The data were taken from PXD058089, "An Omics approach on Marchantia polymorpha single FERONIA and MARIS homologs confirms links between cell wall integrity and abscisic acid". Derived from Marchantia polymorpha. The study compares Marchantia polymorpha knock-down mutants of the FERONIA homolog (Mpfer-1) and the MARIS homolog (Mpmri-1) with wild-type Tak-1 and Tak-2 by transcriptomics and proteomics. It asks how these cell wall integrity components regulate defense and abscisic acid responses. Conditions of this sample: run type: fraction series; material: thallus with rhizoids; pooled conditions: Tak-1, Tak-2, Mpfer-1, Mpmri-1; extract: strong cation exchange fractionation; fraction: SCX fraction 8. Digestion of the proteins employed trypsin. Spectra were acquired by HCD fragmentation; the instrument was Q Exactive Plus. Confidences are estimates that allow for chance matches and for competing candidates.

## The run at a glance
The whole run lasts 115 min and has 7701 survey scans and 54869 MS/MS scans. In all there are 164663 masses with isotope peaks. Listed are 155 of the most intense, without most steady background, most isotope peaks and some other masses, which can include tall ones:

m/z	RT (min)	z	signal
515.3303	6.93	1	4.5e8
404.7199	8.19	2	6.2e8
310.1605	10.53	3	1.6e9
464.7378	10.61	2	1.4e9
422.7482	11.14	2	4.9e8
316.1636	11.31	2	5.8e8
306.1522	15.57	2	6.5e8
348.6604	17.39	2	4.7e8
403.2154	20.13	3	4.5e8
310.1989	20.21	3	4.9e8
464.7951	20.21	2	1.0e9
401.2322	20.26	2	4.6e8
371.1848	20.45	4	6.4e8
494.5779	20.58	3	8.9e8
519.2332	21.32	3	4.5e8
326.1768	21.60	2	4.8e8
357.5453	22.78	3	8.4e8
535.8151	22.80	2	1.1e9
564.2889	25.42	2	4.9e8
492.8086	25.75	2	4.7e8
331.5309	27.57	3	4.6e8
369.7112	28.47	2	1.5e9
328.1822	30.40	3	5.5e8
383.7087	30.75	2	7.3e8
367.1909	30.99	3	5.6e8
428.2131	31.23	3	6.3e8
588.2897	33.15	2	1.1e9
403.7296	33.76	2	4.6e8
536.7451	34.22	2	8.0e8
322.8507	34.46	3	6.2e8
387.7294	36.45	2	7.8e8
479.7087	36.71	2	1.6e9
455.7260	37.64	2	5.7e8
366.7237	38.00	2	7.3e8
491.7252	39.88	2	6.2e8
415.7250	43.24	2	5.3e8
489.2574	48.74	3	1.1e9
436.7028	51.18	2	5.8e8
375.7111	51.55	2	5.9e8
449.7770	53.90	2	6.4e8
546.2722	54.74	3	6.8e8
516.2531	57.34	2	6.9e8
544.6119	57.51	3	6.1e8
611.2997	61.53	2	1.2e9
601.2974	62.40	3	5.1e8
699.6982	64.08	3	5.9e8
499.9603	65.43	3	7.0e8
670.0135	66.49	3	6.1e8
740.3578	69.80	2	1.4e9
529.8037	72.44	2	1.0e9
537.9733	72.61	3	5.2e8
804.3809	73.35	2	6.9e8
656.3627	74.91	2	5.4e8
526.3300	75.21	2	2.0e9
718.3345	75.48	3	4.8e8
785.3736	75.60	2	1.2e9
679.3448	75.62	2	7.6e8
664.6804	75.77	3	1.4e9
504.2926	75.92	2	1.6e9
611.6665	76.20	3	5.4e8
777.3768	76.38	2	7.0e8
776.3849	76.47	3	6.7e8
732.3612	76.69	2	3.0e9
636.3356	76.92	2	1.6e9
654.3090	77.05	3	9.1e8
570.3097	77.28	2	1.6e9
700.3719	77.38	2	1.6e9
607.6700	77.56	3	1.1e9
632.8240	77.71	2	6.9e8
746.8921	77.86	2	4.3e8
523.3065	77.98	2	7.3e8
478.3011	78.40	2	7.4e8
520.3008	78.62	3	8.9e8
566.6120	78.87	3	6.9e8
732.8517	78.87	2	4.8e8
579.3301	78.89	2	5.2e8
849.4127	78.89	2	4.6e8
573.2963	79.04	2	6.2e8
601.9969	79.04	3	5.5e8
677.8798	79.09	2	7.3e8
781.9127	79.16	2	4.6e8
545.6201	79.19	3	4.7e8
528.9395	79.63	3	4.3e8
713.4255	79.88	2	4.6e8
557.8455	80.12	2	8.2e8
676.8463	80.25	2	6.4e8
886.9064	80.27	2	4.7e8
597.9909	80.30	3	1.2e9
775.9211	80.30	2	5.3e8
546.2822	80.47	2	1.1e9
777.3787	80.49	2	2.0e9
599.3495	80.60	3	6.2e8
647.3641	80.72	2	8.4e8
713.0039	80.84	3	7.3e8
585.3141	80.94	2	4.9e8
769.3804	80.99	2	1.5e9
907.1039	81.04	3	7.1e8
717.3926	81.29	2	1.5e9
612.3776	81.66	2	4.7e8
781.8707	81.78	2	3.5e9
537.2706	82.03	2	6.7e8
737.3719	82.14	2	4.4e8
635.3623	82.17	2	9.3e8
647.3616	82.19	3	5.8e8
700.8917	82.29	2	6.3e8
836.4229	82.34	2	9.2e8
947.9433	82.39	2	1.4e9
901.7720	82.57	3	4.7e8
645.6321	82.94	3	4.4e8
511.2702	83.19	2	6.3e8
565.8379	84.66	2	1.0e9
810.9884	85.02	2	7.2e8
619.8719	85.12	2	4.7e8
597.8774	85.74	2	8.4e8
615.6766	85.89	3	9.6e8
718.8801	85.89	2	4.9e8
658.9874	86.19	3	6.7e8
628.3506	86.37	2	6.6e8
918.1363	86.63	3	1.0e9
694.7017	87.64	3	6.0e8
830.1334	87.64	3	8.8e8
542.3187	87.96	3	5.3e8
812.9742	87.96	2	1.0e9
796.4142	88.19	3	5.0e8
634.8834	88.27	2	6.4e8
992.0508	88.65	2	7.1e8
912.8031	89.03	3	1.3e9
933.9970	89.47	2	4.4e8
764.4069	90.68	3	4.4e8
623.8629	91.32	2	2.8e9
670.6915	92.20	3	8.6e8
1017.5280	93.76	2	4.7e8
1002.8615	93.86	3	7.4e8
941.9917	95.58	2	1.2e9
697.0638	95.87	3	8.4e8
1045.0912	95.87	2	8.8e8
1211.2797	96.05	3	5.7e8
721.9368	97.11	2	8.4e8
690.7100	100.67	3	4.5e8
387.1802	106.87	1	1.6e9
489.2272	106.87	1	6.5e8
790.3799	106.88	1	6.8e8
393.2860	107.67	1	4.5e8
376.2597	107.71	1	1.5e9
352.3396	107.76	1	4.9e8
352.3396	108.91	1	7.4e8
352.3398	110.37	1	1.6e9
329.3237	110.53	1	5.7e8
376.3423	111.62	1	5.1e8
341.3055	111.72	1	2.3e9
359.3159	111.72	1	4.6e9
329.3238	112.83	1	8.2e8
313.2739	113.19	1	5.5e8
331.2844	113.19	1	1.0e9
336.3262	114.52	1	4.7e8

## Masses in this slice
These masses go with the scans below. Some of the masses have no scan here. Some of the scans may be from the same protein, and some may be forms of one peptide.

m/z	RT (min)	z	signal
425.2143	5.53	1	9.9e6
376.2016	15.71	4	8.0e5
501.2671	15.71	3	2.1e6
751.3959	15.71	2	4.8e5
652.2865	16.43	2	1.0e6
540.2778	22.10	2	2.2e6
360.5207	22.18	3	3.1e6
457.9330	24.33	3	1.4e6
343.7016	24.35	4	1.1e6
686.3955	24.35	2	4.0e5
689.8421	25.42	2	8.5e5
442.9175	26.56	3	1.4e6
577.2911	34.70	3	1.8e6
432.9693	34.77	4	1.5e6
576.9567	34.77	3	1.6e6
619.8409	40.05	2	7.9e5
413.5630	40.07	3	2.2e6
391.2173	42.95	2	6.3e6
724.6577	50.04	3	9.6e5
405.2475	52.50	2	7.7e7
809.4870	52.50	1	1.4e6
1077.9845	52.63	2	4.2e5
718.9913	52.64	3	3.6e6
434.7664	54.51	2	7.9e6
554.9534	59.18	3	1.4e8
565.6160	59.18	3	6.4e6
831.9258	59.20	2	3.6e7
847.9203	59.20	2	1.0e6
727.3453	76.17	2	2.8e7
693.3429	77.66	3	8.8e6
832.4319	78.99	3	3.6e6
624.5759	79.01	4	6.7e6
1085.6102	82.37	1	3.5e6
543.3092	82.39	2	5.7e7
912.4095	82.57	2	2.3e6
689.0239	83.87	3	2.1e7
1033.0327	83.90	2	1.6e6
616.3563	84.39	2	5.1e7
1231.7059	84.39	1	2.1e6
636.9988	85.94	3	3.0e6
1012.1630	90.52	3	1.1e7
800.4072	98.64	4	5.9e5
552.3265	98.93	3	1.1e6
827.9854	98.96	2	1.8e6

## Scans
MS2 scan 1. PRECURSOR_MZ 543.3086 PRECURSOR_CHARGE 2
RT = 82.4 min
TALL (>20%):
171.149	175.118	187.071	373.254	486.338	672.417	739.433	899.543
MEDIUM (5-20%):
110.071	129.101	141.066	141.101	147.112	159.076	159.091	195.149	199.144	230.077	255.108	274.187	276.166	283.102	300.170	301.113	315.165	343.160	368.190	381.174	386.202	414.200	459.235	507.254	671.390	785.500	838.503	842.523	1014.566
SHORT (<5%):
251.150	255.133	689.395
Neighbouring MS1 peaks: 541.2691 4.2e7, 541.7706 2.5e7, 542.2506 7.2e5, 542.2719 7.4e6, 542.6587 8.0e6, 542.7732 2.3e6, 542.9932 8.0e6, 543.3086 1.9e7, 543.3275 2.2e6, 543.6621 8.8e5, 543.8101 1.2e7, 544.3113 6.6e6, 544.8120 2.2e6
Ions assigned:
175.118	y1 +R
274.187	y2 +V
373.254	y3 +V
486.338	y4 +L
672.417	y5 +W
785.500	y6 +L
842.523	y7 +G
899.543	y8 +G
1014.566	y9 +D
187.071	b2 +AD
301.113	b4 +GG
414.200	b5 +L
283.102	b4-18
159.076	a2
386.202	a5
171.149	internal-VV-28
199.144	internal-VV
230.077	internal-DGG
300.170	internal-LW
343.160	internal-DGGL
159.091	imm(W)
Best candidate: ADGGLWLVVR
Confidence: 0.99
From: Photosynthesis system II assembly factor Ycf48/Hcf136-like domain-containing protein (AXG93_2278s1110, A0A176WI58)

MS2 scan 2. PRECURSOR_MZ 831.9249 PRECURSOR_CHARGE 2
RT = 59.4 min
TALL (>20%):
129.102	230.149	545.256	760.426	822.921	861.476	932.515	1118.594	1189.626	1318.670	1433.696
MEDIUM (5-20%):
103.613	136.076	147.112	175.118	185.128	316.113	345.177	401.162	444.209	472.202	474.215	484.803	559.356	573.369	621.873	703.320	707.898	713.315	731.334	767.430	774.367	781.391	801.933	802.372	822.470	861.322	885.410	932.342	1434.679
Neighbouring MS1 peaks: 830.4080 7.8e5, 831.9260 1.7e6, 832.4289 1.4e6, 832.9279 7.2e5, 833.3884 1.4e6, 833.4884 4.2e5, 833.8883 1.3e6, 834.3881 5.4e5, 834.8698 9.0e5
Ions assigned:
175.118	y1 +R
559.356	y5
760.426	y8 +GGS
861.476	y9 +T
932.515	y10 +A
1118.594	y11 +W
1189.626	y12 +A
1318.670	y13 +E
1433.696	y14 +D
781.391	y15^2 +K
230.149	b2 +TK
345.177	b3 +D
474.215	b4 +E
545.256	b5 +A
731.334	b6 +W
802.372	b7 +A
713.315	b6-18
885.410	b8-18
822.921	precursor-18^2
316.113	internal-DEA
444.209	internal-KDEA
Best candidate: TKDEAWATGGSGTLLR
Confidence: 0.99
From: Photosynthesis system II assembly factor Ycf48/Hcf136-like domain-containing protein (AXG93_2278s1110, A0A176WI58)

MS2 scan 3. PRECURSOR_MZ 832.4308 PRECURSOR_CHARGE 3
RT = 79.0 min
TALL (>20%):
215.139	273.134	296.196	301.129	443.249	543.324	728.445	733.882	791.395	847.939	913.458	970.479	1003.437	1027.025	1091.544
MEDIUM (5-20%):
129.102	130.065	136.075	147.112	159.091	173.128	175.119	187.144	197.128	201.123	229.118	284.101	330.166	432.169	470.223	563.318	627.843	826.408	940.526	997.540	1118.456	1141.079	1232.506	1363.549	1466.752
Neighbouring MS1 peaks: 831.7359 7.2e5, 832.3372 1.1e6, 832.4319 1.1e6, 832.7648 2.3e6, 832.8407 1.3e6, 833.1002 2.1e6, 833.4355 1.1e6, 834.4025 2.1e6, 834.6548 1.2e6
Ions assigned:
175.119	y1 +R
543.324	y5
728.445	y7 +GK
940.526	y9 +PD
997.540	y10 +G
563.318	y11^2 +K
627.843	y12^2 +E
1466.752	y14 +PD
733.882	y14^2
791.395	y15^2 +D
847.939	y16^2 +L
913.458	y17^2 +M
970.479	y18^2 +N
1027.025	y19^2 +L
1091.544	y20^2 +E
1141.079	y21^2 +V
215.139	b2 +LT
443.249	b4 +VE
197.128	b2-18
296.196	b3-18
187.144	a2
173.128	internal-TV-28
201.123	internal-TV
229.118	internal-VE
330.166	internal-TVE
470.223	internal-PDEK
Best candidate: LTVELNMLDPDEKGPDGKPLASR
Confidence: 0.99
From: Peroxiredoxin (AXG93_1487s1140, A0A176WN47)

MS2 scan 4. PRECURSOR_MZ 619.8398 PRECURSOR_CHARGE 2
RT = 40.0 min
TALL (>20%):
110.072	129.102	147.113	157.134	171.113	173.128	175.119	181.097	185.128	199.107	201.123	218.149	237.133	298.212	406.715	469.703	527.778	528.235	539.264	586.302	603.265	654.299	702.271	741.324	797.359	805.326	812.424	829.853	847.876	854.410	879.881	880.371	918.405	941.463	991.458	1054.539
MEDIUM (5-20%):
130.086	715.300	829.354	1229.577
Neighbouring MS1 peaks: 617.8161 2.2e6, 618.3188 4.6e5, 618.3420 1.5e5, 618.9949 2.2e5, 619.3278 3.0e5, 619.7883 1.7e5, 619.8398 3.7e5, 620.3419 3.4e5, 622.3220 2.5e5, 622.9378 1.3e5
Ions assigned:
147.113	y1 +K
218.149	y2 +A
812.424	y7
406.715	y7^2
941.463	y8 +E
1054.539	y9 +L
527.778	y9^2
185.128	b2 +AL
298.212	b3 +L
129.102	y1-18
130.086	y1-17
201.123	y2-17
157.134	a2
110.072	imm(H)
Best candidate: ALLEHETLNAK
Confidence: 0.99
From: AAA+ ATPase domain-containing protein (AXG93_4201s1410, A0A176WAZ9)

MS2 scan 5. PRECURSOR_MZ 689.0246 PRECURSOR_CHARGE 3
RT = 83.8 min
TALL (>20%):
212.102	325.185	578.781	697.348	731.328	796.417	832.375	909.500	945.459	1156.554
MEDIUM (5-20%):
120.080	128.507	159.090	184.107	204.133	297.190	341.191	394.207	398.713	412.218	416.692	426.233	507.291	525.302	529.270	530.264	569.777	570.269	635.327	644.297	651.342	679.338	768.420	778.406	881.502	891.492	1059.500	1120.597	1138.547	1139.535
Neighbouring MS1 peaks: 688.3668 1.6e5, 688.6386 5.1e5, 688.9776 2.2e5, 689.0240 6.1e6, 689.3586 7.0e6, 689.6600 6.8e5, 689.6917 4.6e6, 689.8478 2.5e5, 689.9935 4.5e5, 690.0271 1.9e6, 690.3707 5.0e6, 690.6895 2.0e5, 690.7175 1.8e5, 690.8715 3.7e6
Ions assigned:
204.133	y2 +GK
341.191	y3 +H
529.270	y5 +ST
644.297	y6 +D
731.328	y7 +S
832.375	y8 +T
416.692	y8^2
945.459	y9 +I
1059.500	y10 +N
1156.554	y11 +P
578.781	y11^2
635.327	y12^2 +I
212.102	b3 +PGG
325.185	b4 +L
412.218	b5 +S
525.302	b6 +L
697.348	b8 +GD
796.417	b9 +V
909.500	b10 +I
1120.597	b12 +PN
1138.547	y11-18
1139.535	y11-17
569.777	y11-18^2
570.269	y11-17^2
394.207	b5-18
507.291	b6-18
679.338	b8-18
778.406	b9-18
891.492	b10-18
184.107	a3
297.190	a4
768.420	a9
881.502	a10
426.233	internal-PNIT
Best candidate: PGGLSLGDVIPNITSDSTHGK
Confidence: 0.99
From: Peroxiredoxin (AXG93_1487s1140, A0A176WN47)

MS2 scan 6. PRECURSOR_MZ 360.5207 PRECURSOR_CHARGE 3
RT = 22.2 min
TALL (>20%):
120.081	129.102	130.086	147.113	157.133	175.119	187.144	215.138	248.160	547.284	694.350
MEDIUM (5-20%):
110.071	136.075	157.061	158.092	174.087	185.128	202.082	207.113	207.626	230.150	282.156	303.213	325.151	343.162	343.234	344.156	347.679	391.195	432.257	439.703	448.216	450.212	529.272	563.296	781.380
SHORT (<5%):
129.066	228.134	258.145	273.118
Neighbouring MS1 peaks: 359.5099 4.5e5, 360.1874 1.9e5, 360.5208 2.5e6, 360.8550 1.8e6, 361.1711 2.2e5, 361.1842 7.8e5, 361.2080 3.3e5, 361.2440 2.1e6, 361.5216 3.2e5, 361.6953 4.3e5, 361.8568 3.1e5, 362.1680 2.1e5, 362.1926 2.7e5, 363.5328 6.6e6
Ions assigned:
175.119	y1 +R
303.213	y2 +K
432.257	y3 +E
547.284	y4 +D
694.350	y5 +F
347.679	y5^2
781.380	y6 +S
391.195	y6^2
448.216	y7^2 +N
185.128	b2 +AI
158.092	y1-17
207.626	y3-18^2
529.272	y4-18
439.703	y7-17^2
157.133	a2
174.087	internal-NS-28
202.082	internal-NS
228.134	internal-IN
230.150	internal-EK-28
258.145	internal-EK
120.081	imm(F)
Best candidate: AINSFDEKR
Confidence: 0.99
From: S1 motif domain-containing protein (AXG93_4080s1040, A0A176VUZ3)

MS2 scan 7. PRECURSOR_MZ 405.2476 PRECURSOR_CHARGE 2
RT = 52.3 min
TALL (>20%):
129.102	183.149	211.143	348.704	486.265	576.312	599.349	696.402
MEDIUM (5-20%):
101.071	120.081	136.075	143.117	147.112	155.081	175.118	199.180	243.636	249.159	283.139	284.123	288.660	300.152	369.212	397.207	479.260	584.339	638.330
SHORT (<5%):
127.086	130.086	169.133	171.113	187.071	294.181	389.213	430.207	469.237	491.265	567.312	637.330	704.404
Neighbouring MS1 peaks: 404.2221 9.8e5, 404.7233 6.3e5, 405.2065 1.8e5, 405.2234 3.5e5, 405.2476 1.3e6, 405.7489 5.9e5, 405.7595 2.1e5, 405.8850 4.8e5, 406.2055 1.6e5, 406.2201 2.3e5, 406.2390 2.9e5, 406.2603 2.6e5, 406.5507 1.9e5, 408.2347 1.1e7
Ions assigned:
175.118	y1 +R
389.213	y3 +VD
486.265	y4 +P
243.636	y4^2
599.349	y5 +L
696.402	y6 +P
348.704	y6^2
211.143	b2 +IP
469.237	y4-17
183.149	a2
Best candidate: IPLPVDR
Confidence: 0.99
From: Photosynthesis system II assembly factor Ycf48/Hcf136-like domain-containing protein (AXG93_2278s1110, A0A176WI58)

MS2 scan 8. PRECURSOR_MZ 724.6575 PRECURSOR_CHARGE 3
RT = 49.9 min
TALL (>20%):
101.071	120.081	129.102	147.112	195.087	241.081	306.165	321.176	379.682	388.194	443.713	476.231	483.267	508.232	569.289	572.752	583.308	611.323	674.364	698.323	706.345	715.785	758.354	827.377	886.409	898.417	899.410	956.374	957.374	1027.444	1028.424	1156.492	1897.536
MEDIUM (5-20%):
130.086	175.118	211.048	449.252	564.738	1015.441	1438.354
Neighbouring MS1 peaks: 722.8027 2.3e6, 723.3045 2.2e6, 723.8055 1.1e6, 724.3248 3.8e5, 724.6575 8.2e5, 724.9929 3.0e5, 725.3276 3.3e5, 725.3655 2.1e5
Ions assigned:
147.112	y1 +K
321.176	y3 +SS
569.289	y5 +TF
698.323	y6 +E
827.377	y7 +E
898.417	y8 +A
1027.444	y9 +E
1156.492	y10 +E
483.267	b5
611.323	b6 +Q
306.165	b6^2
758.354	b7 +M[Oxidation]
379.682	b7^2
886.409	b8 +Q
443.713	b8^2
1015.441	b9 +E
508.232	b9^2
572.752	b10^2 +E
129.102	y1-18
130.086	y1-17
101.071	imm(Q)
120.081	imm(F)
Best candidate: RPASAQM[Oxidation]QEEEAEETFSSK with an M+1 precursor
Confidence: 0.99
From: Wbp11/ELF5/Saf1 N-terminal domain-containing protein (AXG93_40s1150, A0A176WBL2)

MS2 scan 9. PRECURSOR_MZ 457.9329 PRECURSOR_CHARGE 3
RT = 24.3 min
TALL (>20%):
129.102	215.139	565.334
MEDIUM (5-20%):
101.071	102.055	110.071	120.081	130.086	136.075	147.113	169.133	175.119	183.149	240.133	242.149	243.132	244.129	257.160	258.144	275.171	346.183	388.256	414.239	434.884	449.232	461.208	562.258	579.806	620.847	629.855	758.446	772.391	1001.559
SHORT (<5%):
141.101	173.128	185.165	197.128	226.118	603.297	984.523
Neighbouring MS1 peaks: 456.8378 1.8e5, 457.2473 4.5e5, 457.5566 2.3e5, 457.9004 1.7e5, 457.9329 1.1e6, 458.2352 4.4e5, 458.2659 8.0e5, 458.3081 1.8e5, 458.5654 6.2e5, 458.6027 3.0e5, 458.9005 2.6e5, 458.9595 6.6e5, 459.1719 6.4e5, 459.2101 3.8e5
Ions assigned:
147.113	y1 +K
275.171	y2 +Q
388.256	y3 +I
758.446	y6 +ELQ
1001.559	y8 +DK
565.334	y9^2 +K
629.855	y10^2 +E
243.132	b2 +IE
984.523	b8
129.102	y1-18
130.086	y1-17
257.160	y2-18
258.144	y2-17
620.847	y10-18^2
215.139	a2
101.071	imm(Q)
102.055	imm(E)
Best candidate: IEKDKELQIQK
Confidence: 0.99
From: S1 motif domain-containing protein (AXG93_4080s1040, A0A176VUZ3)

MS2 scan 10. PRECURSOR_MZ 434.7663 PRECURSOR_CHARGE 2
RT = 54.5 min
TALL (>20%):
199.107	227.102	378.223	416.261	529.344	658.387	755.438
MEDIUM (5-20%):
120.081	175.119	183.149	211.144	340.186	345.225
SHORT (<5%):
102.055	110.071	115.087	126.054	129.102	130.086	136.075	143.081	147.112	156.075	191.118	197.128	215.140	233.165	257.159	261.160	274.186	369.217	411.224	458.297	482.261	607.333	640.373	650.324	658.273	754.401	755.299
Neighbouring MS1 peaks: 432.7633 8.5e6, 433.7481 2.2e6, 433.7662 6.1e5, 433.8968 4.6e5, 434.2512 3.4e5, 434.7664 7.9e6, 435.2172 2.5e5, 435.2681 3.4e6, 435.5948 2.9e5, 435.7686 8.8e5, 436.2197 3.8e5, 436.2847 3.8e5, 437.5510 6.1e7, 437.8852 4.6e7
Ions assigned:
175.119	y1 +R
274.186	y2 +V
345.225	y3 +A
416.261	y4 +A
529.344	y5 +I
658.387	y6 +E
755.438	y7 +P
378.223	y7^2
211.144	b2 +IP
340.186	b3 +E
257.159	y2-17
640.373	y6-18
369.217	y7-18^2
183.149	a2
115.087	internal-AA-28
143.081	internal-AA
199.107	internal-PE-28
227.102	internal-PE
411.224	internal-PEIA
482.261	internal-PEIAA
102.055	imm(E)
Best candidate: IPEIAAVR
Confidence: 0.99
From: S1 motif domain-containing protein (AXG93_4080s1040, A0A176VUZ3)

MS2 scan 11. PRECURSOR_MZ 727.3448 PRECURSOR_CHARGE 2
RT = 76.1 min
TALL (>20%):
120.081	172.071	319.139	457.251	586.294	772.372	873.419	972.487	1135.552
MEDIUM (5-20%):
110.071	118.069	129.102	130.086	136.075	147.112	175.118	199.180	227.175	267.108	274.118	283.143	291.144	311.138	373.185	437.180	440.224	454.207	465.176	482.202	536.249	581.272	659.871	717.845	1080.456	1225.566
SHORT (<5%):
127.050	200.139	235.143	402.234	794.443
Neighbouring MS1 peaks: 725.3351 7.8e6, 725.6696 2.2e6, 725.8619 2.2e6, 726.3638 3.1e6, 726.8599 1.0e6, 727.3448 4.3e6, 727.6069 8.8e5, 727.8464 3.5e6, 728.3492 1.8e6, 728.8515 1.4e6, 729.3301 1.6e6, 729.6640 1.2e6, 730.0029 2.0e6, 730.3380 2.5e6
Ions assigned:
175.118	y1 +R
457.251	y4 +PGQ
586.294	y5 +E
772.372	y6 +W
873.419	y7 +T
972.487	y8 +V
1135.552	y9 +Y
172.071	b2 +GN
319.139	b3 +F
482.202	b4 +Y
581.272	b5 +V
440.224	y4-17
465.176	b4-17
291.144	a3
454.207	a4
283.143	internal-FY-28
311.138	internal-FY
120.081	imm(F)
136.075	imm(Y)
Best candidate: GNFYVTWEPGQR
Confidence: 0.99
From: Photosynthesis system II assembly factor Ycf48/Hcf136-like domain-containing protein (AXG93_2278s1110, A0A176WI58)

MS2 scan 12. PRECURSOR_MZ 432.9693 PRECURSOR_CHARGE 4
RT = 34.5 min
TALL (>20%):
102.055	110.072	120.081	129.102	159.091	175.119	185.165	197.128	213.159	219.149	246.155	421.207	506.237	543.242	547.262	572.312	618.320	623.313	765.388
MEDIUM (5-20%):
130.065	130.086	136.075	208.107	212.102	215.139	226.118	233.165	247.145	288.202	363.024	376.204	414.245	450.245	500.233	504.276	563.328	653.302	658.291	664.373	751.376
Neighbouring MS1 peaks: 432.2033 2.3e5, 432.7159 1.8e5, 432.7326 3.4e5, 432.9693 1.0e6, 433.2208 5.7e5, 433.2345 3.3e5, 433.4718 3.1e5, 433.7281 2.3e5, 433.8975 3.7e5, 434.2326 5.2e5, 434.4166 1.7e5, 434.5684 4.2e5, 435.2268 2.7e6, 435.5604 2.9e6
Ions assigned:
175.119	y1 +R
246.155	y2 +A
547.262	y4 +DW
653.302	y10^2
506.237	y12^3 +PN
213.159	b2 +VL
208.107	y3-17^2
658.291	y5-18
185.165	a2
102.055	imm(E)
159.091	imm(W)
Best candidate: VLPNKKEEDEDWAR
Confidence: 0.90
From: S1 motif domain-containing protein (AXG93_4080s1040, A0A176VUZ3)

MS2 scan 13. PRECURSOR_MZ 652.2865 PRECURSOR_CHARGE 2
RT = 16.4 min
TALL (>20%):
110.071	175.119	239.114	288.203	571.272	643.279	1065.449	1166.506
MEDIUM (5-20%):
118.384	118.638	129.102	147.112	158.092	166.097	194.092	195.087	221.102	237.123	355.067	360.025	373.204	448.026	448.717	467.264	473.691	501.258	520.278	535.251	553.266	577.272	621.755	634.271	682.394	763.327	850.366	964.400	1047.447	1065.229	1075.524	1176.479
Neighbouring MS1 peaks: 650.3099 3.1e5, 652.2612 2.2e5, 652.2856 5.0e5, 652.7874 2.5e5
Ions assigned:
175.119	y1 +R
577.272	y4 +SWE
763.327	y6 +GE
850.366	y7 +S
964.400	y8 +N
1065.449	y9 +T
1166.506	y10 +T
239.114	b2 +HT
158.092	y1-17
1047.447	y9-18
221.102	b2-18
643.279	precursor-18^2
110.071	imm(H)
Best candidate: HTTNSGESWER
Confidence: 0.99
From: Photosynthesis system II assembly factor Ycf48/Hcf136-like domain-containing protein (AXG93_2278s1110, A0A176WI58)

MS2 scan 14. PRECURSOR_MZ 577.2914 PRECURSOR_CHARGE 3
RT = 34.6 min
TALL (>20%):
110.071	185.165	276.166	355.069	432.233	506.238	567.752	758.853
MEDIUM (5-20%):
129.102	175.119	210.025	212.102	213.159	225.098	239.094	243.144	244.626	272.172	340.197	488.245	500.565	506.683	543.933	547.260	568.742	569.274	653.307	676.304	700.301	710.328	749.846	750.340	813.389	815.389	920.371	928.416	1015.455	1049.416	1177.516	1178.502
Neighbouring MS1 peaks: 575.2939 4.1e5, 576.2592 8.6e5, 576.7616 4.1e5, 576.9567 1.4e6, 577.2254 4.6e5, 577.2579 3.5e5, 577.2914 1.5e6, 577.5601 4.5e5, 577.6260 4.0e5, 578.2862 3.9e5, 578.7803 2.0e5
Ions assigned:
175.119	y1 +R
432.233	y3 +WA
547.260	y4 +D
676.304	y5 +E
920.371	y7 +ED
1049.416	y8 +E
1177.516	y9 +K
653.307	y10^2 +K
710.328	y11^2 +N
758.853	y12^2 +P
506.238	y12^3
815.389	y13^2 +L
543.933	y13^3
213.159	b2 +VL
749.846	y12-18^2
750.340	y12-17^2
185.165	a2
212.102	internal-PN
243.144	internal-NK
340.197	internal-PNK
Best candidate: VLPNKKEEDEDWAR with an M+1 precursor
Confidence: 0.99
From: S1 motif domain-containing protein (AXG93_4080s1040, A0A176VUZ3)

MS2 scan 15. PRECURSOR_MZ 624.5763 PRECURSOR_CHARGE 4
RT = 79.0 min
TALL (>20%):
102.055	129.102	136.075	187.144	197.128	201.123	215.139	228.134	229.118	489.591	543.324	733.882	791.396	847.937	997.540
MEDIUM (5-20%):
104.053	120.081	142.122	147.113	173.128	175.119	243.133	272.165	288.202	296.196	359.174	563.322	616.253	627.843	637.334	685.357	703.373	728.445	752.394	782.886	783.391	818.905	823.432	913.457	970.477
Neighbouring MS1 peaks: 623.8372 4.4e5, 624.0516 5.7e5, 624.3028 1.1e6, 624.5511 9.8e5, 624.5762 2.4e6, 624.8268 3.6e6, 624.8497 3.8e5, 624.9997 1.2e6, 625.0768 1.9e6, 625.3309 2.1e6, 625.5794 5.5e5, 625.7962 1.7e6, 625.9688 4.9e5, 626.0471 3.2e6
Same neutral mass as scan 3, in a different charge state and at about the same time. The peaks in common include that scan's y10, y11^2, y12^2, y14^2, y15^2, y16^2, y17^2 and y18^2.
Ions assigned:
175.119	y1 +R
543.324	y5
272.165	y5^2
728.445	y7 +GK
997.540	y10 +GPD
563.322	y11^2 +K
627.843	y12^2 +E
685.357	y13^2 +D
733.882	y14^2 +P
489.591	y14^3
791.396	y15^2 +D
847.937	y16^2 +L
913.457	y17^2 +M
970.477	y18^2 +N
215.139	b2 +LT
782.886	y15-17^2
197.128	b2-18
296.196	b3-18
187.144	a2
173.128	internal-TV-28
201.123	internal-TV
228.134	internal-LN
229.118	internal-VE
243.133	internal-EL
359.174	internal-LNM
102.055	imm(E)
104.053	imm(M)
783.391	y15-17^2 M+1
Best candidate: LTVELNMLDPDEKGPDGKPLASR
Confidence: 0.99
From: Peroxiredoxin (AXG93_1487s1140, A0A176WN47)

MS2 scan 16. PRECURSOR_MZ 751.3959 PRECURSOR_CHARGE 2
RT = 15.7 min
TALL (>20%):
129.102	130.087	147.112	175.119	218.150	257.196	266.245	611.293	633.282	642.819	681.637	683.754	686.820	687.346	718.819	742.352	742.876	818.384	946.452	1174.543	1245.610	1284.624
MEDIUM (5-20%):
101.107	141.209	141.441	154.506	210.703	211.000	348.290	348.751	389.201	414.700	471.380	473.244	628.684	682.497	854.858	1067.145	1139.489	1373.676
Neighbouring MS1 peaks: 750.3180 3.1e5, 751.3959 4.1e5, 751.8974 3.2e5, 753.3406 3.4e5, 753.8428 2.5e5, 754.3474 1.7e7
Ions assigned:
147.112	y1 +K
218.150	y2 +A
818.384	y8
946.452	y9 +Q
1174.543	y11 +EV
1245.610	y12 +A
1373.676	y13 +K
687.346	y13^2
257.196	b2 +KK
1284.624	b12
642.819	b12^2
129.102	y1-18
130.087	y1-17
101.107	a1
742.876	precursor-17^2
Best candidate: KKAEVQVEEAGDAK
Confidence: 0.99
From: AAA+ ATPase domain-containing protein (AXG93_4201s1410, A0A176WAZ9)

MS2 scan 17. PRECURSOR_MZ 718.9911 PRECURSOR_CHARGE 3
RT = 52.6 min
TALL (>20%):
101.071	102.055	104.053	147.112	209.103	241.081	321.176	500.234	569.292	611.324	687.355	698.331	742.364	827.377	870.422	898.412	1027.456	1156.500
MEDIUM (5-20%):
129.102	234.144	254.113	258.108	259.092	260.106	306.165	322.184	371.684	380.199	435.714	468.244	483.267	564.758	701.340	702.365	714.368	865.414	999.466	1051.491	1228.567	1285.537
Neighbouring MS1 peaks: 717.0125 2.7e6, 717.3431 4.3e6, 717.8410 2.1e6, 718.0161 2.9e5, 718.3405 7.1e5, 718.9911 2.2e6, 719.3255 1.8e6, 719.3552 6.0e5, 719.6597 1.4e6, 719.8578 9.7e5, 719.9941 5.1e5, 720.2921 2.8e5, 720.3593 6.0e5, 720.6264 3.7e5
Ions assigned:
147.112	y1 +K
234.144	y2 +S
321.176	y3 +S
468.244	y4 +F
569.292	y5 +T
698.331	y6 +E
827.377	y7 +E
898.412	y8 +A
1027.456	y9 +E
1156.500	y10 +E
1285.537	y11 +E
483.267	b5
611.324	b6 +Q
306.165	b6^2
742.364	b7 +M
371.684	b7^2
870.422	b8 +Q
435.714	b8^2
999.466	b9 +E
500.234	b9^2
564.758	b10^2 +E
129.102	y1-18
714.368	a7
241.081	internal-EE-18
258.108	internal-QE
259.092	internal-EE
260.106	internal-QM
101.071	imm(Q)
102.055	imm(E)
104.053	imm(M)
Best candidate: RPASAQMQEEEAEETFSSK
Confidence: 0.99
From: Wbp11/ELF5/Saf1 N-terminal domain-containing protein (AXG93_40s1150, A0A176WBL2)

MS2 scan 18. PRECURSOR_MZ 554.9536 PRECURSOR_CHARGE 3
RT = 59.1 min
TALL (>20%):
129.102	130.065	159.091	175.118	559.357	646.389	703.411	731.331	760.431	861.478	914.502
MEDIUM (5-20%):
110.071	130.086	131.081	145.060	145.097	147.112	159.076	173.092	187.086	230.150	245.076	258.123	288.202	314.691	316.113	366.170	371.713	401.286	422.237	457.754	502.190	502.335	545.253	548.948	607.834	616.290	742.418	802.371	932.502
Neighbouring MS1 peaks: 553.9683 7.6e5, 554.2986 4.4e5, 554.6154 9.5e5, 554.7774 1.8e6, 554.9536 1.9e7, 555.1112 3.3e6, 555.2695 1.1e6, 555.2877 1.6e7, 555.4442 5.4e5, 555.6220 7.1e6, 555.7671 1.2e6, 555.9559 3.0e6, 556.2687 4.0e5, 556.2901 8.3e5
The same neutral mass as scan 2, in a different charge state and at about the same time. Recurring here: that scan's b5, b6, b7, y1, y5, y8, y9 and y10.
Ions assigned:
175.118	y1 +R
288.202	y2 +L
401.286	y3 +L
502.335	y4 +T
559.357	y5 +G
646.389	y6 +S
703.411	y7 +G
760.431	y8 +G
861.478	y9 +T
932.502	y10 +A
230.150	b2 +TK
173.092	b3^2 +D
545.253	b5 +EA
731.331	b6 +W
366.170	b6^2
802.371	b7 +A
314.691	y6-18^2
742.418	y8-18
371.713	y8-18^2
422.237	y9-18^2
914.502	y10-18
457.754	y10-18^2
548.948	precursor-18^3
131.081	internal-TG-28
145.060	internal-GS
159.076	internal-TG
245.076	internal-DE
258.123	internal-AW
316.113	internal-DEA
502.190	internal-DEAW
159.091	imm(W)
Best candidate: TKDEAWATGGSGTLLR
Confidence: 0.98
From: Photosynthesis system II assembly factor Ycf48/Hcf136-like domain-containing protein (AXG93_2278s1110, A0A176WI58)

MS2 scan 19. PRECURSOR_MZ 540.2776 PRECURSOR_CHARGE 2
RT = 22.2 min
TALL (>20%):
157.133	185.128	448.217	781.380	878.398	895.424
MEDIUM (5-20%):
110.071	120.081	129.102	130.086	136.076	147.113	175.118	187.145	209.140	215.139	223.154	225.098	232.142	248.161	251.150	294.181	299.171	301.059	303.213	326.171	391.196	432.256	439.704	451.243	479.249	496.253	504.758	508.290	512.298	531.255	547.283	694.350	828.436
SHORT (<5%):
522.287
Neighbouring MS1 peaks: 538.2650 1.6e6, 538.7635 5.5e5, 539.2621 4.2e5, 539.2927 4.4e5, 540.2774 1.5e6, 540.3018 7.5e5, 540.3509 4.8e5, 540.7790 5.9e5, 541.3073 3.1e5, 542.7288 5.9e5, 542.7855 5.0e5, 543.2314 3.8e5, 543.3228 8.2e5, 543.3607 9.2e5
Same neutral mass as scan 6, at another charge and at about the same time. The peaks in common include scan 6's y1, y2, y3, y4, y5, y6, y6^2 and y7^2.
Ions assigned:
175.118	y1 +R
303.213	y2 +K
432.256	y3 +E
547.283	y4 +D
694.350	y5 +F
781.380	y6 +S
391.196	y6^2
895.424	y7 +N
448.217	y7^2
504.758	y8^2 +I
185.128	b2 +AI
299.171	b3 +N
878.398	y7-17
439.704	y7-17^2
157.133	a2
120.081	imm(F)
Best candidate: AINSFDEKR
Confidence: 0.99
From: S1 motif domain-containing protein (AXG93_4080s1040, A0A176VUZ3)

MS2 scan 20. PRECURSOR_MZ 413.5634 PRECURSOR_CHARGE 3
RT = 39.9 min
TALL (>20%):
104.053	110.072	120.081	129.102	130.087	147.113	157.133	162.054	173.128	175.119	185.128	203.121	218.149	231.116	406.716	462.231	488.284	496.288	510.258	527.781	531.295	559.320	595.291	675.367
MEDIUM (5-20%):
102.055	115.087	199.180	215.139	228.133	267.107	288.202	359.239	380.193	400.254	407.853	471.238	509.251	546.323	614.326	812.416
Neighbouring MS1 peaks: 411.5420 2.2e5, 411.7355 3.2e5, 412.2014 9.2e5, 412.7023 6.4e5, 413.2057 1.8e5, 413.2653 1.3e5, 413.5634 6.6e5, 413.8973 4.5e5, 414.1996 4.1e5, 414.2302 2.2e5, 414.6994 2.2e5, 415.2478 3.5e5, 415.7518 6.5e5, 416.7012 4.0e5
The same neutral mass as scan 4, in a different charge state and at about the same time. Shared peaks include that scan's b2, y1, y2, y7^2 and y9^2.
Ions assigned:
147.113	y1 +K
218.149	y2 +A
546.323	y5 +TLN
675.367	y6 +E
406.716	y7^2 +H
471.238	y8^2 +E
527.781	y9^2 +L
185.128	b2 +AL
129.102	y1-18
130.087	y1-17
462.231	y8-18^2
157.133	a2
215.139	internal-TL
228.133	internal-LN
267.107	internal-EH
380.193	internal-LEH
102.055	imm(E)
110.072	imm(H)
Best candidate: ALLEHETLNAK
Confidence: 0.99
From: AAA+ ATPase domain-containing protein (AXG93_4201s1410, A0A176WAZ9)

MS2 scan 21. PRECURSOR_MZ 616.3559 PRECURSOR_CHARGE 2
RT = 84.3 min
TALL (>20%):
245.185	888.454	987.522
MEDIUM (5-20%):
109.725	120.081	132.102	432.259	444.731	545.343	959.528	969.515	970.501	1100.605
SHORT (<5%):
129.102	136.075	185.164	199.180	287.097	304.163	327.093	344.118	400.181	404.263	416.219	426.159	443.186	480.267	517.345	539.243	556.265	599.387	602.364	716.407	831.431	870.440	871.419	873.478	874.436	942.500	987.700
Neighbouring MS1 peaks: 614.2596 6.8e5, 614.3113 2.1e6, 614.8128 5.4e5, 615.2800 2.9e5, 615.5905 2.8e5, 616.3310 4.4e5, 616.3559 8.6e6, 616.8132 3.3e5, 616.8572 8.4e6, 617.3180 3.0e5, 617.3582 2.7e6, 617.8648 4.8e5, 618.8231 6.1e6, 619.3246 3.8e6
Ions assigned:
132.102	y1 +L
245.185	y2 +L
432.259	b4
545.343	b5 +I
602.364	b6 +G
716.407	b7 +N
831.431	b8 +D
416.219	b8^2
888.454	b9 +G
444.731	b9^2
987.522	b10 +V
1100.605	b11 +L
870.440	b9-18
969.515	b10-18
970.501	b10-17
404.263	a4
517.345	a5
959.528	a10
287.097	internal-GND
304.163	internal-GFV
344.118	internal-GNDG
400.181	internal-IGND
120.081	imm(F)
Best candidate: KGFVIGNDGVLL
Confidence: 0.99
From: Photosynthesis system II assembly factor Ycf48/Hcf136-like domain-containing protein (AXG93_2278s1110, A0A176WI58)

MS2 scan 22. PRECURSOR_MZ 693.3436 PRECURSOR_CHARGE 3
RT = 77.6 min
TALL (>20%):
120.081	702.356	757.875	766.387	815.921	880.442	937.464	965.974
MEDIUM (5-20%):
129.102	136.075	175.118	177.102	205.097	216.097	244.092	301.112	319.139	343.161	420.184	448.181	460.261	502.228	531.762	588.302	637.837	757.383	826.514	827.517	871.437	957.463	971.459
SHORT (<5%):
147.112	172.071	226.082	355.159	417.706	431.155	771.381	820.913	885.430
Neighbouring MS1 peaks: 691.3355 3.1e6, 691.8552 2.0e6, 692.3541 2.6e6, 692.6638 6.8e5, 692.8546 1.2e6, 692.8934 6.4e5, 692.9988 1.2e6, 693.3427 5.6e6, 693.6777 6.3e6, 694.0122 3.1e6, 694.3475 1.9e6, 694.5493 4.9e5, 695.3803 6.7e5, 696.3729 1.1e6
Ions assigned:
175.118	y1 +R
460.261	y3 +RE
417.706	y7^2
531.762	y9^2 +VE
588.302	y10^2 +L
637.837	y11^2 +V
702.356	y12^2 +E
766.387	y13^2 +Q
815.921	y14^2 +V
880.442	y15^2 +E
937.464	y16^2 +N
965.974	y17^2 +G
205.097	b2 +FG
319.139	b3 +N
448.181	b4 +E
757.383	y13-18^2
757.875	y13-17^2
871.437	y15-18^2
957.463	y17-17^2
431.155	b4-17
177.102	a2
420.184	a4
172.071	internal-GN
216.097	internal-NE-28
226.082	internal-NE-18
244.092	internal-NE
301.112	internal-GNE
343.161	internal-NEV
120.081	imm(F)
Best candidate: FGNEVQEVLVETSADRER
Confidence: 0.99
From: S1 motif domain-containing protein (AXG93_4080s1040, A0A176VUZ3)

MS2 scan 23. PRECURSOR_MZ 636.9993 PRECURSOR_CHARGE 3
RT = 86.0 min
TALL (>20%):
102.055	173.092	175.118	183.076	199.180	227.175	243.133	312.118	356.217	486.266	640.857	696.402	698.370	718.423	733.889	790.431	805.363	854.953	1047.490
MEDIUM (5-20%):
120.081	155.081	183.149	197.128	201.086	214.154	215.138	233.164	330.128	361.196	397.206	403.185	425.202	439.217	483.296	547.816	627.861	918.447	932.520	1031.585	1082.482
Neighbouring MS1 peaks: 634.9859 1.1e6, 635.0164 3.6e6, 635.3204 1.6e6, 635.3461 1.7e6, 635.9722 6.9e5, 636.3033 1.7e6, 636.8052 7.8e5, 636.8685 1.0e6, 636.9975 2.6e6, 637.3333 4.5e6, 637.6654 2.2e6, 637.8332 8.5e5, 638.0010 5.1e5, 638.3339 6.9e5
Against scan 7, this peptide measures about 1099.50 Da heavier. The peaks in common include scan 7's y1, y4 and y6.
Ions assigned:
175.118	y1 +R
486.266	y4 +PVD
696.402	y6 +PL
483.296	y8^2 +RI
547.816	y9^2 +E
640.857	y10^2 +W
698.370	y11^2 +D
733.889	y12^2 +A
790.431	y13^2 +L
854.953	y14^2 +E
201.086	b2 +EA
330.128	b3 +E
183.076	b2-18
312.118	b3-18
425.202	b4-18
1082.482	b9-18
102.055	a1
173.092	a2
197.128	internal-PV
215.138	internal-EL-28
243.133	internal-EL
Best candidate: EAELADWERIPLPVDR
Confidence: 0.99
From: Photosynthesis system II assembly factor Ycf48/Hcf136-like domain-containing protein (AXG93_2278s1110, A0A176WI58)

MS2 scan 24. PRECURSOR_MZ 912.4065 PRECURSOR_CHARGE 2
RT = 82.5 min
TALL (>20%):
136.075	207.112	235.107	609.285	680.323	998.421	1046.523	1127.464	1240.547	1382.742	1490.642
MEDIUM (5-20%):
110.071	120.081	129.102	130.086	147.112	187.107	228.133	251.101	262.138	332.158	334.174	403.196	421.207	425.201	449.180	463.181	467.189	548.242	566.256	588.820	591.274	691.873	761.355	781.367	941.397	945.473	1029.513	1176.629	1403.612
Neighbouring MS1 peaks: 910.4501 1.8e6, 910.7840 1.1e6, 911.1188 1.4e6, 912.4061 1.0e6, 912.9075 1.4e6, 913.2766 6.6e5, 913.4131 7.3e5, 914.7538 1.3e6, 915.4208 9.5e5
Ions assigned:
147.112	y1 +K
262.138	y2 +D
425.201	y3 +Y
609.285	y5 +PS
680.323	y6 +A
781.367	y7 +T
941.397	y8 +C[Carbamidomethyl]
998.421	y9 +G
1127.464	y10 +E
1240.547	y11 +L
1403.612	y12 +Y
1490.642	y13 +S
235.107	b2 +SF
334.174	b3 +V
421.207	b4 +S
129.102	y1-18
130.086	y1-17
591.274	y5-18
403.196	b4-18
566.256	b5-18
207.112	a2
187.107	internal-VS
251.101	internal-SY
463.181	internal-PSYD
120.081	imm(F)
136.075	imm(Y)
Best candidate: SFVSYLEGC[Carbamidomethyl]TAPSYDK
Confidence: 0.90
From: Uncharacterized protein (AXG93_1130s1460, A0A176VHK2)

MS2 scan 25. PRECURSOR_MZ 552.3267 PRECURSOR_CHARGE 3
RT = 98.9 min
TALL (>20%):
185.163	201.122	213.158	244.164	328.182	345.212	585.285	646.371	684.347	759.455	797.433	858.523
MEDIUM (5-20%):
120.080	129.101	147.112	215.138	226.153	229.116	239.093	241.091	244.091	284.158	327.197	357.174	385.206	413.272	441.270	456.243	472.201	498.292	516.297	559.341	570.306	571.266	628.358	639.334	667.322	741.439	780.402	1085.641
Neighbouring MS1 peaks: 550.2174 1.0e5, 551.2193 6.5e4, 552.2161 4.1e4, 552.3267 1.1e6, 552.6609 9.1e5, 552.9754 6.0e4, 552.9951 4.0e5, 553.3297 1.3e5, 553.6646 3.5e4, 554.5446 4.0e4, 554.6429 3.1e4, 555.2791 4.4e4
Ions assigned:
147.112	y1 +K
244.164	y2 +P
345.212	y3 +T
559.341	y5 +TL
646.371	y6 +S
759.455	y7 +L
858.523	y8 +V
1085.641	y10 +NL
213.158	b2 +VI
328.182	b3 +D
441.270	b4 +I
570.306	b5 +E
684.347	b6 +N
797.433	b7 +L
129.101	y1-18
226.153	y2-18
327.197	y3-18
628.358	y6-18
741.439	y7-18
667.322	b6-17
780.402	b7-17
185.163	a2
413.272	a4
201.122	internal-LS
215.138	internal-TL
229.116	internal-ID
244.091	internal-EN
357.174	internal-IEN
456.243	internal-ENLV
472.201	internal-DIEN
Best candidate: VIDIENLVLSTLTPK
Confidence: 0.99
From: Uncharacterized protein (AXG93_2374s1110, A0A176WHG6)

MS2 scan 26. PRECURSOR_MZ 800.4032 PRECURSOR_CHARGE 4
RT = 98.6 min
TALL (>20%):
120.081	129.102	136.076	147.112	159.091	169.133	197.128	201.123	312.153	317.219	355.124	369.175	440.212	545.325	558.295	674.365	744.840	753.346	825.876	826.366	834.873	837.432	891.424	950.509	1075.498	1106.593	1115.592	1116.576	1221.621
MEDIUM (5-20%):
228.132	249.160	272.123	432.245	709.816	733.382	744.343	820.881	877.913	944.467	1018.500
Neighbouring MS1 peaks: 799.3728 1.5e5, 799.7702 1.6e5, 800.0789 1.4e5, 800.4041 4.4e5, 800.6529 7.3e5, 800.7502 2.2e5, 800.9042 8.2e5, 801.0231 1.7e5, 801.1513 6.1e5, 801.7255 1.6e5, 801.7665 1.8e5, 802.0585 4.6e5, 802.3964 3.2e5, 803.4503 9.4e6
Ions assigned:
147.112	y1 +K
317.219	y3 +GL
432.245	y4 +D
545.325	y5 +L
674.365	y6 +E
837.432	y7 +Y
950.509	y8 +L
1106.593	y10 +GV
1221.621	y11 +D
709.816	b12^2
753.346	b13^2 +S
834.873	b14^2 +Y
891.424	b15^2 +L
1075.498	b19^2
129.102	y1-18
744.343	b13-18^2
744.840	b13-17^2
825.876	b14-18^2
826.366	b14-17^2
169.133	internal-PV-28
197.128	internal-PV
201.123	internal-IS
272.123	internal-VDG
312.153	internal-PVD
369.175	internal-PVDG
120.081	imm(F)
136.076	imm(Y)
Best candidate: VADKDDDVYHFISYLPVDGVLYELDGLK
Confidence: 0.90
From: Ubiquitin carboxyl-terminal hydrolase (AXG93_3833s1180, A0A176VJV8)

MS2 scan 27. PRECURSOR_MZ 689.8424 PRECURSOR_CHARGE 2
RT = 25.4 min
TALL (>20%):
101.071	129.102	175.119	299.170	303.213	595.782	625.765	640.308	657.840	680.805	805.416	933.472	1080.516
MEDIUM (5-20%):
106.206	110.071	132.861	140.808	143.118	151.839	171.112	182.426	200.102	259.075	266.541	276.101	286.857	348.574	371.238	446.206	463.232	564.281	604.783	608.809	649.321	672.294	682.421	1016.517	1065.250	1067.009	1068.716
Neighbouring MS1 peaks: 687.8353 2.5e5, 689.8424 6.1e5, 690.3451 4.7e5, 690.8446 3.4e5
Ions assigned:
175.119	y1 +R
303.213	y2 +K
805.416	y6
933.472	y7 +Q
1080.516	y8 +M[Oxidation]
604.783	y9^2 +Q
640.308	y10^2 +A
171.112	b2 +VA
299.170	b3 +Q
446.206	b4 +M[Oxidation]
1016.517	y8-64
595.782	y9-18^2
143.118	a2
657.840	precursor-64^2
200.102	internal-AQ
276.101	internal-QM[Oxidation]
101.071	imm(Q)
Best candidate: VAQM[Oxidation]QPEFEKR
Confidence: 0.99
From: Peroxiredoxin (AXG93_1487s1140, A0A176WN47)

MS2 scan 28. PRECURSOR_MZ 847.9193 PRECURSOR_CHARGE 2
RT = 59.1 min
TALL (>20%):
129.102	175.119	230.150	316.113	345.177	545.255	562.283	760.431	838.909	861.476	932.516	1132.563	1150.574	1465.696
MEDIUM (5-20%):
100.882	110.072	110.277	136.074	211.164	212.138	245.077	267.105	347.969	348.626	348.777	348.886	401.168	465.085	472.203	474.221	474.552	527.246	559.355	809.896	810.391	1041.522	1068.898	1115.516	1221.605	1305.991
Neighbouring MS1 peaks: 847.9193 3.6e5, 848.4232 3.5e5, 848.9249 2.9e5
Against scan 18, the neutral mass is about 31.99 Da heavier. Recurring here: that scan's b2, b5, y1, y5, y8, y9 and y10.
Ions assigned:
175.119	y1 +R
559.355	y5
760.431	y8 +GGS
861.476	y9 +T
932.516	y10 +A
1150.574	y11 +W[Dioxidation]
1221.605	y12 +A
1465.696	y14 +DE
230.150	b2 +TK
345.177	b3 +D
474.221	b4 +E
545.255	b5 +A
1132.563	y11-18
212.138	b2-18
527.246	b5-18
838.909	precursor-18^2
245.077	internal-DE
316.113	internal-DEA
Best candidate: TKDEAW[Dioxidation]ATGGSGTLLR
Confidence: 0.90
From: Photosynthesis system II assembly factor Ycf48/Hcf136-like domain-containing protein (AXG93_2278s1110, A0A176WI58)

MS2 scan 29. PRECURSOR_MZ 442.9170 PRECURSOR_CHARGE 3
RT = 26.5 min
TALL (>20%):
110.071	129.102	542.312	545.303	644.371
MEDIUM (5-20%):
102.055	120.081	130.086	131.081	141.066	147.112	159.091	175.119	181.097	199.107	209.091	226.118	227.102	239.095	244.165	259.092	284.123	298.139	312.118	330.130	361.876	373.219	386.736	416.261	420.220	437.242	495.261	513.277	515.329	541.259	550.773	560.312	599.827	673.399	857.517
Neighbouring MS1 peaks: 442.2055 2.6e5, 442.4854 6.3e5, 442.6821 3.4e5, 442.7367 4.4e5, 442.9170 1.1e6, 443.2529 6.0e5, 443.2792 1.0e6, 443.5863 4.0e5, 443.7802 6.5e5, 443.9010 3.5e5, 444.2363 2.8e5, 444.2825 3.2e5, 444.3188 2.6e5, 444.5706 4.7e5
Ions assigned:
175.119	y1 +R
416.261	y3 +QI
545.303	y4 +E
673.399	y5 +K
857.517	y7 +AI
542.312	y9^2 +PE
361.876	y9^3
599.827	y10^2 +D
541.259	b5
226.118	b2-18
227.102	b2-17
437.242	precursor-17^3
298.139	internal-PEA
102.055	imm(E)
Best candidate: KDPEAIKEQIR
Confidence: 0.99
From: Wbp11/ELF5/Saf1 N-terminal domain-containing protein (AXG93_40s1150, A0A176WBL2)

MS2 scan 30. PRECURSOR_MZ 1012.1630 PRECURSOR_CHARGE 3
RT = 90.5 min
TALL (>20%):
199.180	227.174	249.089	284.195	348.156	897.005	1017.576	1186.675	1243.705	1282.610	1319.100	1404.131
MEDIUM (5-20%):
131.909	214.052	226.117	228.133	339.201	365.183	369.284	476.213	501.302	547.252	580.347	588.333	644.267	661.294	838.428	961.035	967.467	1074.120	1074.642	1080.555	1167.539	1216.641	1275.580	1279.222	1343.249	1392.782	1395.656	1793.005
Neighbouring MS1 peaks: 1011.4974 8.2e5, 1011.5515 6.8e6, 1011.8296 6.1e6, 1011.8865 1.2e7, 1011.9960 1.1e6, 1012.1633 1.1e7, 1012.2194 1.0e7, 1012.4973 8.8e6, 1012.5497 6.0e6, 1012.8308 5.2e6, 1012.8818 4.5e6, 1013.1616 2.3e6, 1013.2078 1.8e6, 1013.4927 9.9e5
Ions assigned:
501.302	y5
588.333	y6 +S
838.428	y8 +SY
967.467	y9 +E
1080.555	y10 +I
1282.610	y12 +SD
1167.539	y21^2
1275.580	y23^2 +TD
1319.100	y24^2 +S
227.174	b2 +LL
284.195	b3 +G
1395.656	b13
199.180	a2
348.156	internal-YSP
Best candidate: LLGLSTDSVEDHQGWISDIESYSPSAVK with an M+1 precursor
Confidence: 0.90
From: Peroxiredoxin (AXG93_1487s1140, A0A176WN47)

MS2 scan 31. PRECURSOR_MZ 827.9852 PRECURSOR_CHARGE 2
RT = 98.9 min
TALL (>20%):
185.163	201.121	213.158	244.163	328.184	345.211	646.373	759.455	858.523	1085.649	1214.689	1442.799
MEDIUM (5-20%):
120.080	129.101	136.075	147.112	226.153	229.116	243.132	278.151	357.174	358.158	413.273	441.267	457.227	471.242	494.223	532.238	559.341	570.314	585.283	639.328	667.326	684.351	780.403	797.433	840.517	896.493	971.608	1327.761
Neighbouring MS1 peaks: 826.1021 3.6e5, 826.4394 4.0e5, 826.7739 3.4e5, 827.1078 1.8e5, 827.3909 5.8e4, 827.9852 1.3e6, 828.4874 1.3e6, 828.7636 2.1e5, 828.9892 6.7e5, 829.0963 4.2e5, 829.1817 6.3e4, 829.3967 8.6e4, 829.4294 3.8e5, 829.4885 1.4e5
The same neutral mass as scan 25, at another charge and at about the same time. Recurring here: that scan's y1, y2, y3, y5, y6, y7, y8 and y10.
Ions assigned:
147.112	y1 +K
244.163	y2 +P
345.211	y3 +T
559.341	y5 +TL
646.373	y6 +S
759.455	y7 +L
858.523	y8 +V
971.608	y9 +L
1085.649	y10 +N
1214.689	y11 +E
1327.761	y12 +I
1442.799	y13 +D
213.158	b2 +VI
328.184	b3 +D
441.267	b4 +I
570.314	b5 +E
684.351	b6 +N
797.433	b7 +L
896.493	b8 +V
129.101	y1-18
226.153	y2-18
840.517	y8-18
667.326	b6-17
780.403	b7-17
185.163	a2
413.273	a4
201.121	internal-LS
229.116	internal-ID
243.132	internal-IE
357.174	internal-IEN
358.158	internal-DIE
471.242	internal-IDIE
Best candidate: VIDIENLVLSTLTPK
Confidence: 0.99
From: Uncharacterized protein (AXG93_2374s1110, A0A176WHG6)

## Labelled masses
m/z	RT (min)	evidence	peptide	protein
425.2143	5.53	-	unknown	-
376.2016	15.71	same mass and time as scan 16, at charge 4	KKAEVQVEEAGDAK	AAA+ ATPase domain-containing protein (A0A176WAZ9)
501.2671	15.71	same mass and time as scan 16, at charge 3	KKAEVQVEEAGDAK	AAA+ ATPase domain-containing protein (A0A176WAZ9)
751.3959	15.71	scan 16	KKAEVQVEEAGDAK	AAA+ ATPase domain-containing protein (A0A176WAZ9)
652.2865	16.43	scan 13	HTTNSGESWER	Photosynthesis system II assembly factor Ycf48/Hcf136-like domain-containing protein (A0A176WI58)
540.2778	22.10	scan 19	AINSFDEKR	S1 motif domain-containing protein (A0A176VUZ3)
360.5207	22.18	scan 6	AINSFDEKR	S1 motif domain-containing protein (A0A176VUZ3)
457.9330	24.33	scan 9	IEKDKELQIQK	S1 motif domain-containing protein (A0A176VUZ3)
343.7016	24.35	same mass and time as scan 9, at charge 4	IEKDKELQIQK	S1 motif domain-containing protein (A0A176VUZ3)
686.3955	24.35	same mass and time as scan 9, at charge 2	IEKDKELQIQK	S1 motif domain-containing protein (A0A176VUZ3)
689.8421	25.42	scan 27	VAQM[Oxidation]QPEFEKR	Peroxiredoxin (A0A176WN47)
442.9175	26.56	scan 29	KDPEAIKEQIR	Wbp11/ELF5/Saf1 N-terminal domain-containing protein (A0A176WBL2)
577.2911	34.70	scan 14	VLPNKKEEDEDWAR with an M+1 precursor	S1 motif domain-containing protein (A0A176VUZ3)
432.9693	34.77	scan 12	VLPNKKEEDEDWAR	S1 motif domain-containing protein (A0A176VUZ3)
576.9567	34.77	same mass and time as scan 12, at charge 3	VLPNKKEEDEDWAR	S1 motif domain-containing protein (A0A176VUZ3)
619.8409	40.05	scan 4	ALLEHETLNAK	AAA+ ATPase domain-containing protein (A0A176WAZ9)
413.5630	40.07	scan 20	ALLEHETLNAK	AAA+ ATPase domain-containing protein (A0A176WAZ9)
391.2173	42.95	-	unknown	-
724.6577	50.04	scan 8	RPASAQM[Oxidation]QEEEAEETFSSK with an M+1 precursor	Wbp11/ELF5/Saf1 N-terminal domain-containing protein (A0A176WBL2)
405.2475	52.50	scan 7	IPLPVDR	Photosynthesis system II assembly factor Ycf48/Hcf136-like domain-containing protein (A0A176WI58)
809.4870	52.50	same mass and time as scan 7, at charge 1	IPLPVDR	Photosynthesis system II assembly factor Ycf48/Hcf136-like domain-containing protein (A0A176WI58)
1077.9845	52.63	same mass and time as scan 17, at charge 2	RPASAQMQEEEAEETFSSK	Wbp11/ELF5/Saf1 N-terminal domain-containing protein (A0A176WBL2)
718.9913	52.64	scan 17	RPASAQMQEEEAEETFSSK	Wbp11/ELF5/Saf1 N-terminal domain-containing protein (A0A176WBL2)
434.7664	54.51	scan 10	IPEIAAVR	S1 motif domain-containing protein (A0A176VUZ3)
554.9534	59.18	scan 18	TKDEAWATGGSGTLLR	Photosynthesis system II assembly factor Ycf48/Hcf136-like domain-containing protein (A0A176WI58)
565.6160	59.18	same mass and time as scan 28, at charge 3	TKDEAW[Dioxidation]ATGGSGTLLR	Photosynthesis system II assembly factor Ycf48/Hcf136-like domain-containing protein (A0A176WI58)
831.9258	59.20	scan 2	TKDEAWATGGSGTLLR	Photosynthesis system II assembly factor Ycf48/Hcf136-like domain-containing protein (A0A176WI58)
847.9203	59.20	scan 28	TKDEAW[Dioxidation]ATGGSGTLLR	Photosynthesis system II assembly factor Ycf48/Hcf136-like domain-containing protein (A0A176WI58)
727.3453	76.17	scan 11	GNFYVTWEPGQR	Photosynthesis system II assembly factor Ycf48/Hcf136-like domain-containing protein (A0A176WI58)
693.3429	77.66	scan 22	FGNEVQEVLVETSADRER	S1 motif domain-containing protein (A0A176VUZ3)
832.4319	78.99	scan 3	LTVELNMLDPDEKGPDGKPLASR	Peroxiredoxin (A0A176WN47)
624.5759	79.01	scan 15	LTVELNMLDPDEKGPDGKPLASR	Peroxiredoxin (A0A176WN47)
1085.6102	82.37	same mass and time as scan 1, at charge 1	ADGGLWLVVR	Photosynthesis system II assembly factor Ycf48/Hcf136-like domain-containing protein (A0A176WI58)
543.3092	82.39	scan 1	ADGGLWLVVR	Photosynthesis system II assembly factor Ycf48/Hcf136-like domain-containing protein (A0A176WI58)
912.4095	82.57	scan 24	SFVSYLEGC[Carbamidomethyl]TAPSYDK	Uncharacterized protein (A0A176VHK2)
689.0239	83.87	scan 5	PGGLSLGDVIPNITSDSTHGK	Peroxiredoxin (A0A176WN47)
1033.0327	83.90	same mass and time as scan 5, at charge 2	PGGLSLGDVIPNITSDSTHGK	Peroxiredoxin (A0A176WN47)
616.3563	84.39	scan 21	KGFVIGNDGVLL	Photosynthesis system II assembly factor Ycf48/Hcf136-like domain-containing protein (A0A176WI58)
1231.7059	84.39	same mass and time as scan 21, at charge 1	KGFVIGNDGVLL	Photosynthesis system II assembly factor Ycf48/Hcf136-like domain-containing protein (A0A176WI58)
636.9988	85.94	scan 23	EAELADWERIPLPVDR	Photosynthesis system II assembly factor Ycf48/Hcf136-like domain-containing protein (A0A176WI58)
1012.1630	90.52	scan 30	LLGLSTDSVEDHQGWISDIESYSPSAVK with an M+1 precursor	Peroxiredoxin (A0A176WN47)
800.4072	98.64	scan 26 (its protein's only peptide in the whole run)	VADKDDDVYHFISYLPVDGVLYELDGLK	Ubiquitin carboxyl-terminal hydrolase (A0A176VJV8) (rests on one peptide)
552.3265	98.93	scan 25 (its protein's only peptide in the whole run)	VIDIENLVLSTLTPK	Uncharacterized protein (A0A176WHG6) (rests on one peptide)
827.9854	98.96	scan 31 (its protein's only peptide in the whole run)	VIDIENLVLSTLTPK	Uncharacterized protein (A0A176WHG6) (rests on one peptide)

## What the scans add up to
- Scans 1, 2, 7, 11, 13, 18, 21, 23 and 28: 7 peptides of Photosynthesis system II assembly factor Ycf48/Hcf136-like domain-containing protein (AXG93_2278s1110, A0A176WI58). These scans cover residues 112-127, 201-211, 300-311, 331-340, 375-390 and 421-432 of its 436 residues.
- Scans 3, 5, 15, 27 and 30: 4 peptides of Peroxiredoxin (AXG93_1487s1140, A0A176WN47). These scans cover residues 2-22, 54-64, 68-95 and 106-128 of its 220 residues.
- Scans 4, 16 and 20: 2 peptides of AAA+ ATPase domain-containing protein (AXG93_4201s1410, A0A176WAZ9). These scans cover residues 208-221 and 854-864 of its 888 residues.
- Scans 6, 9, 10, 12, 14, 19 and 22: 5 peptides of S1 motif domain-containing protein (AXG93_4080s1040, A0A176VUZ3). These scans cover residues 128-138, 629-651, 913-920 and 952-969 of its 982 residues.
- Scans 8, 17 and 29: 2 peptides of Wbp11/ELF5/Saf1 N-terminal domain-containing protein (AXG93_40s1150, A0A176WBL2). These scans cover residues 43-53 and 316-334 of its 585 residues.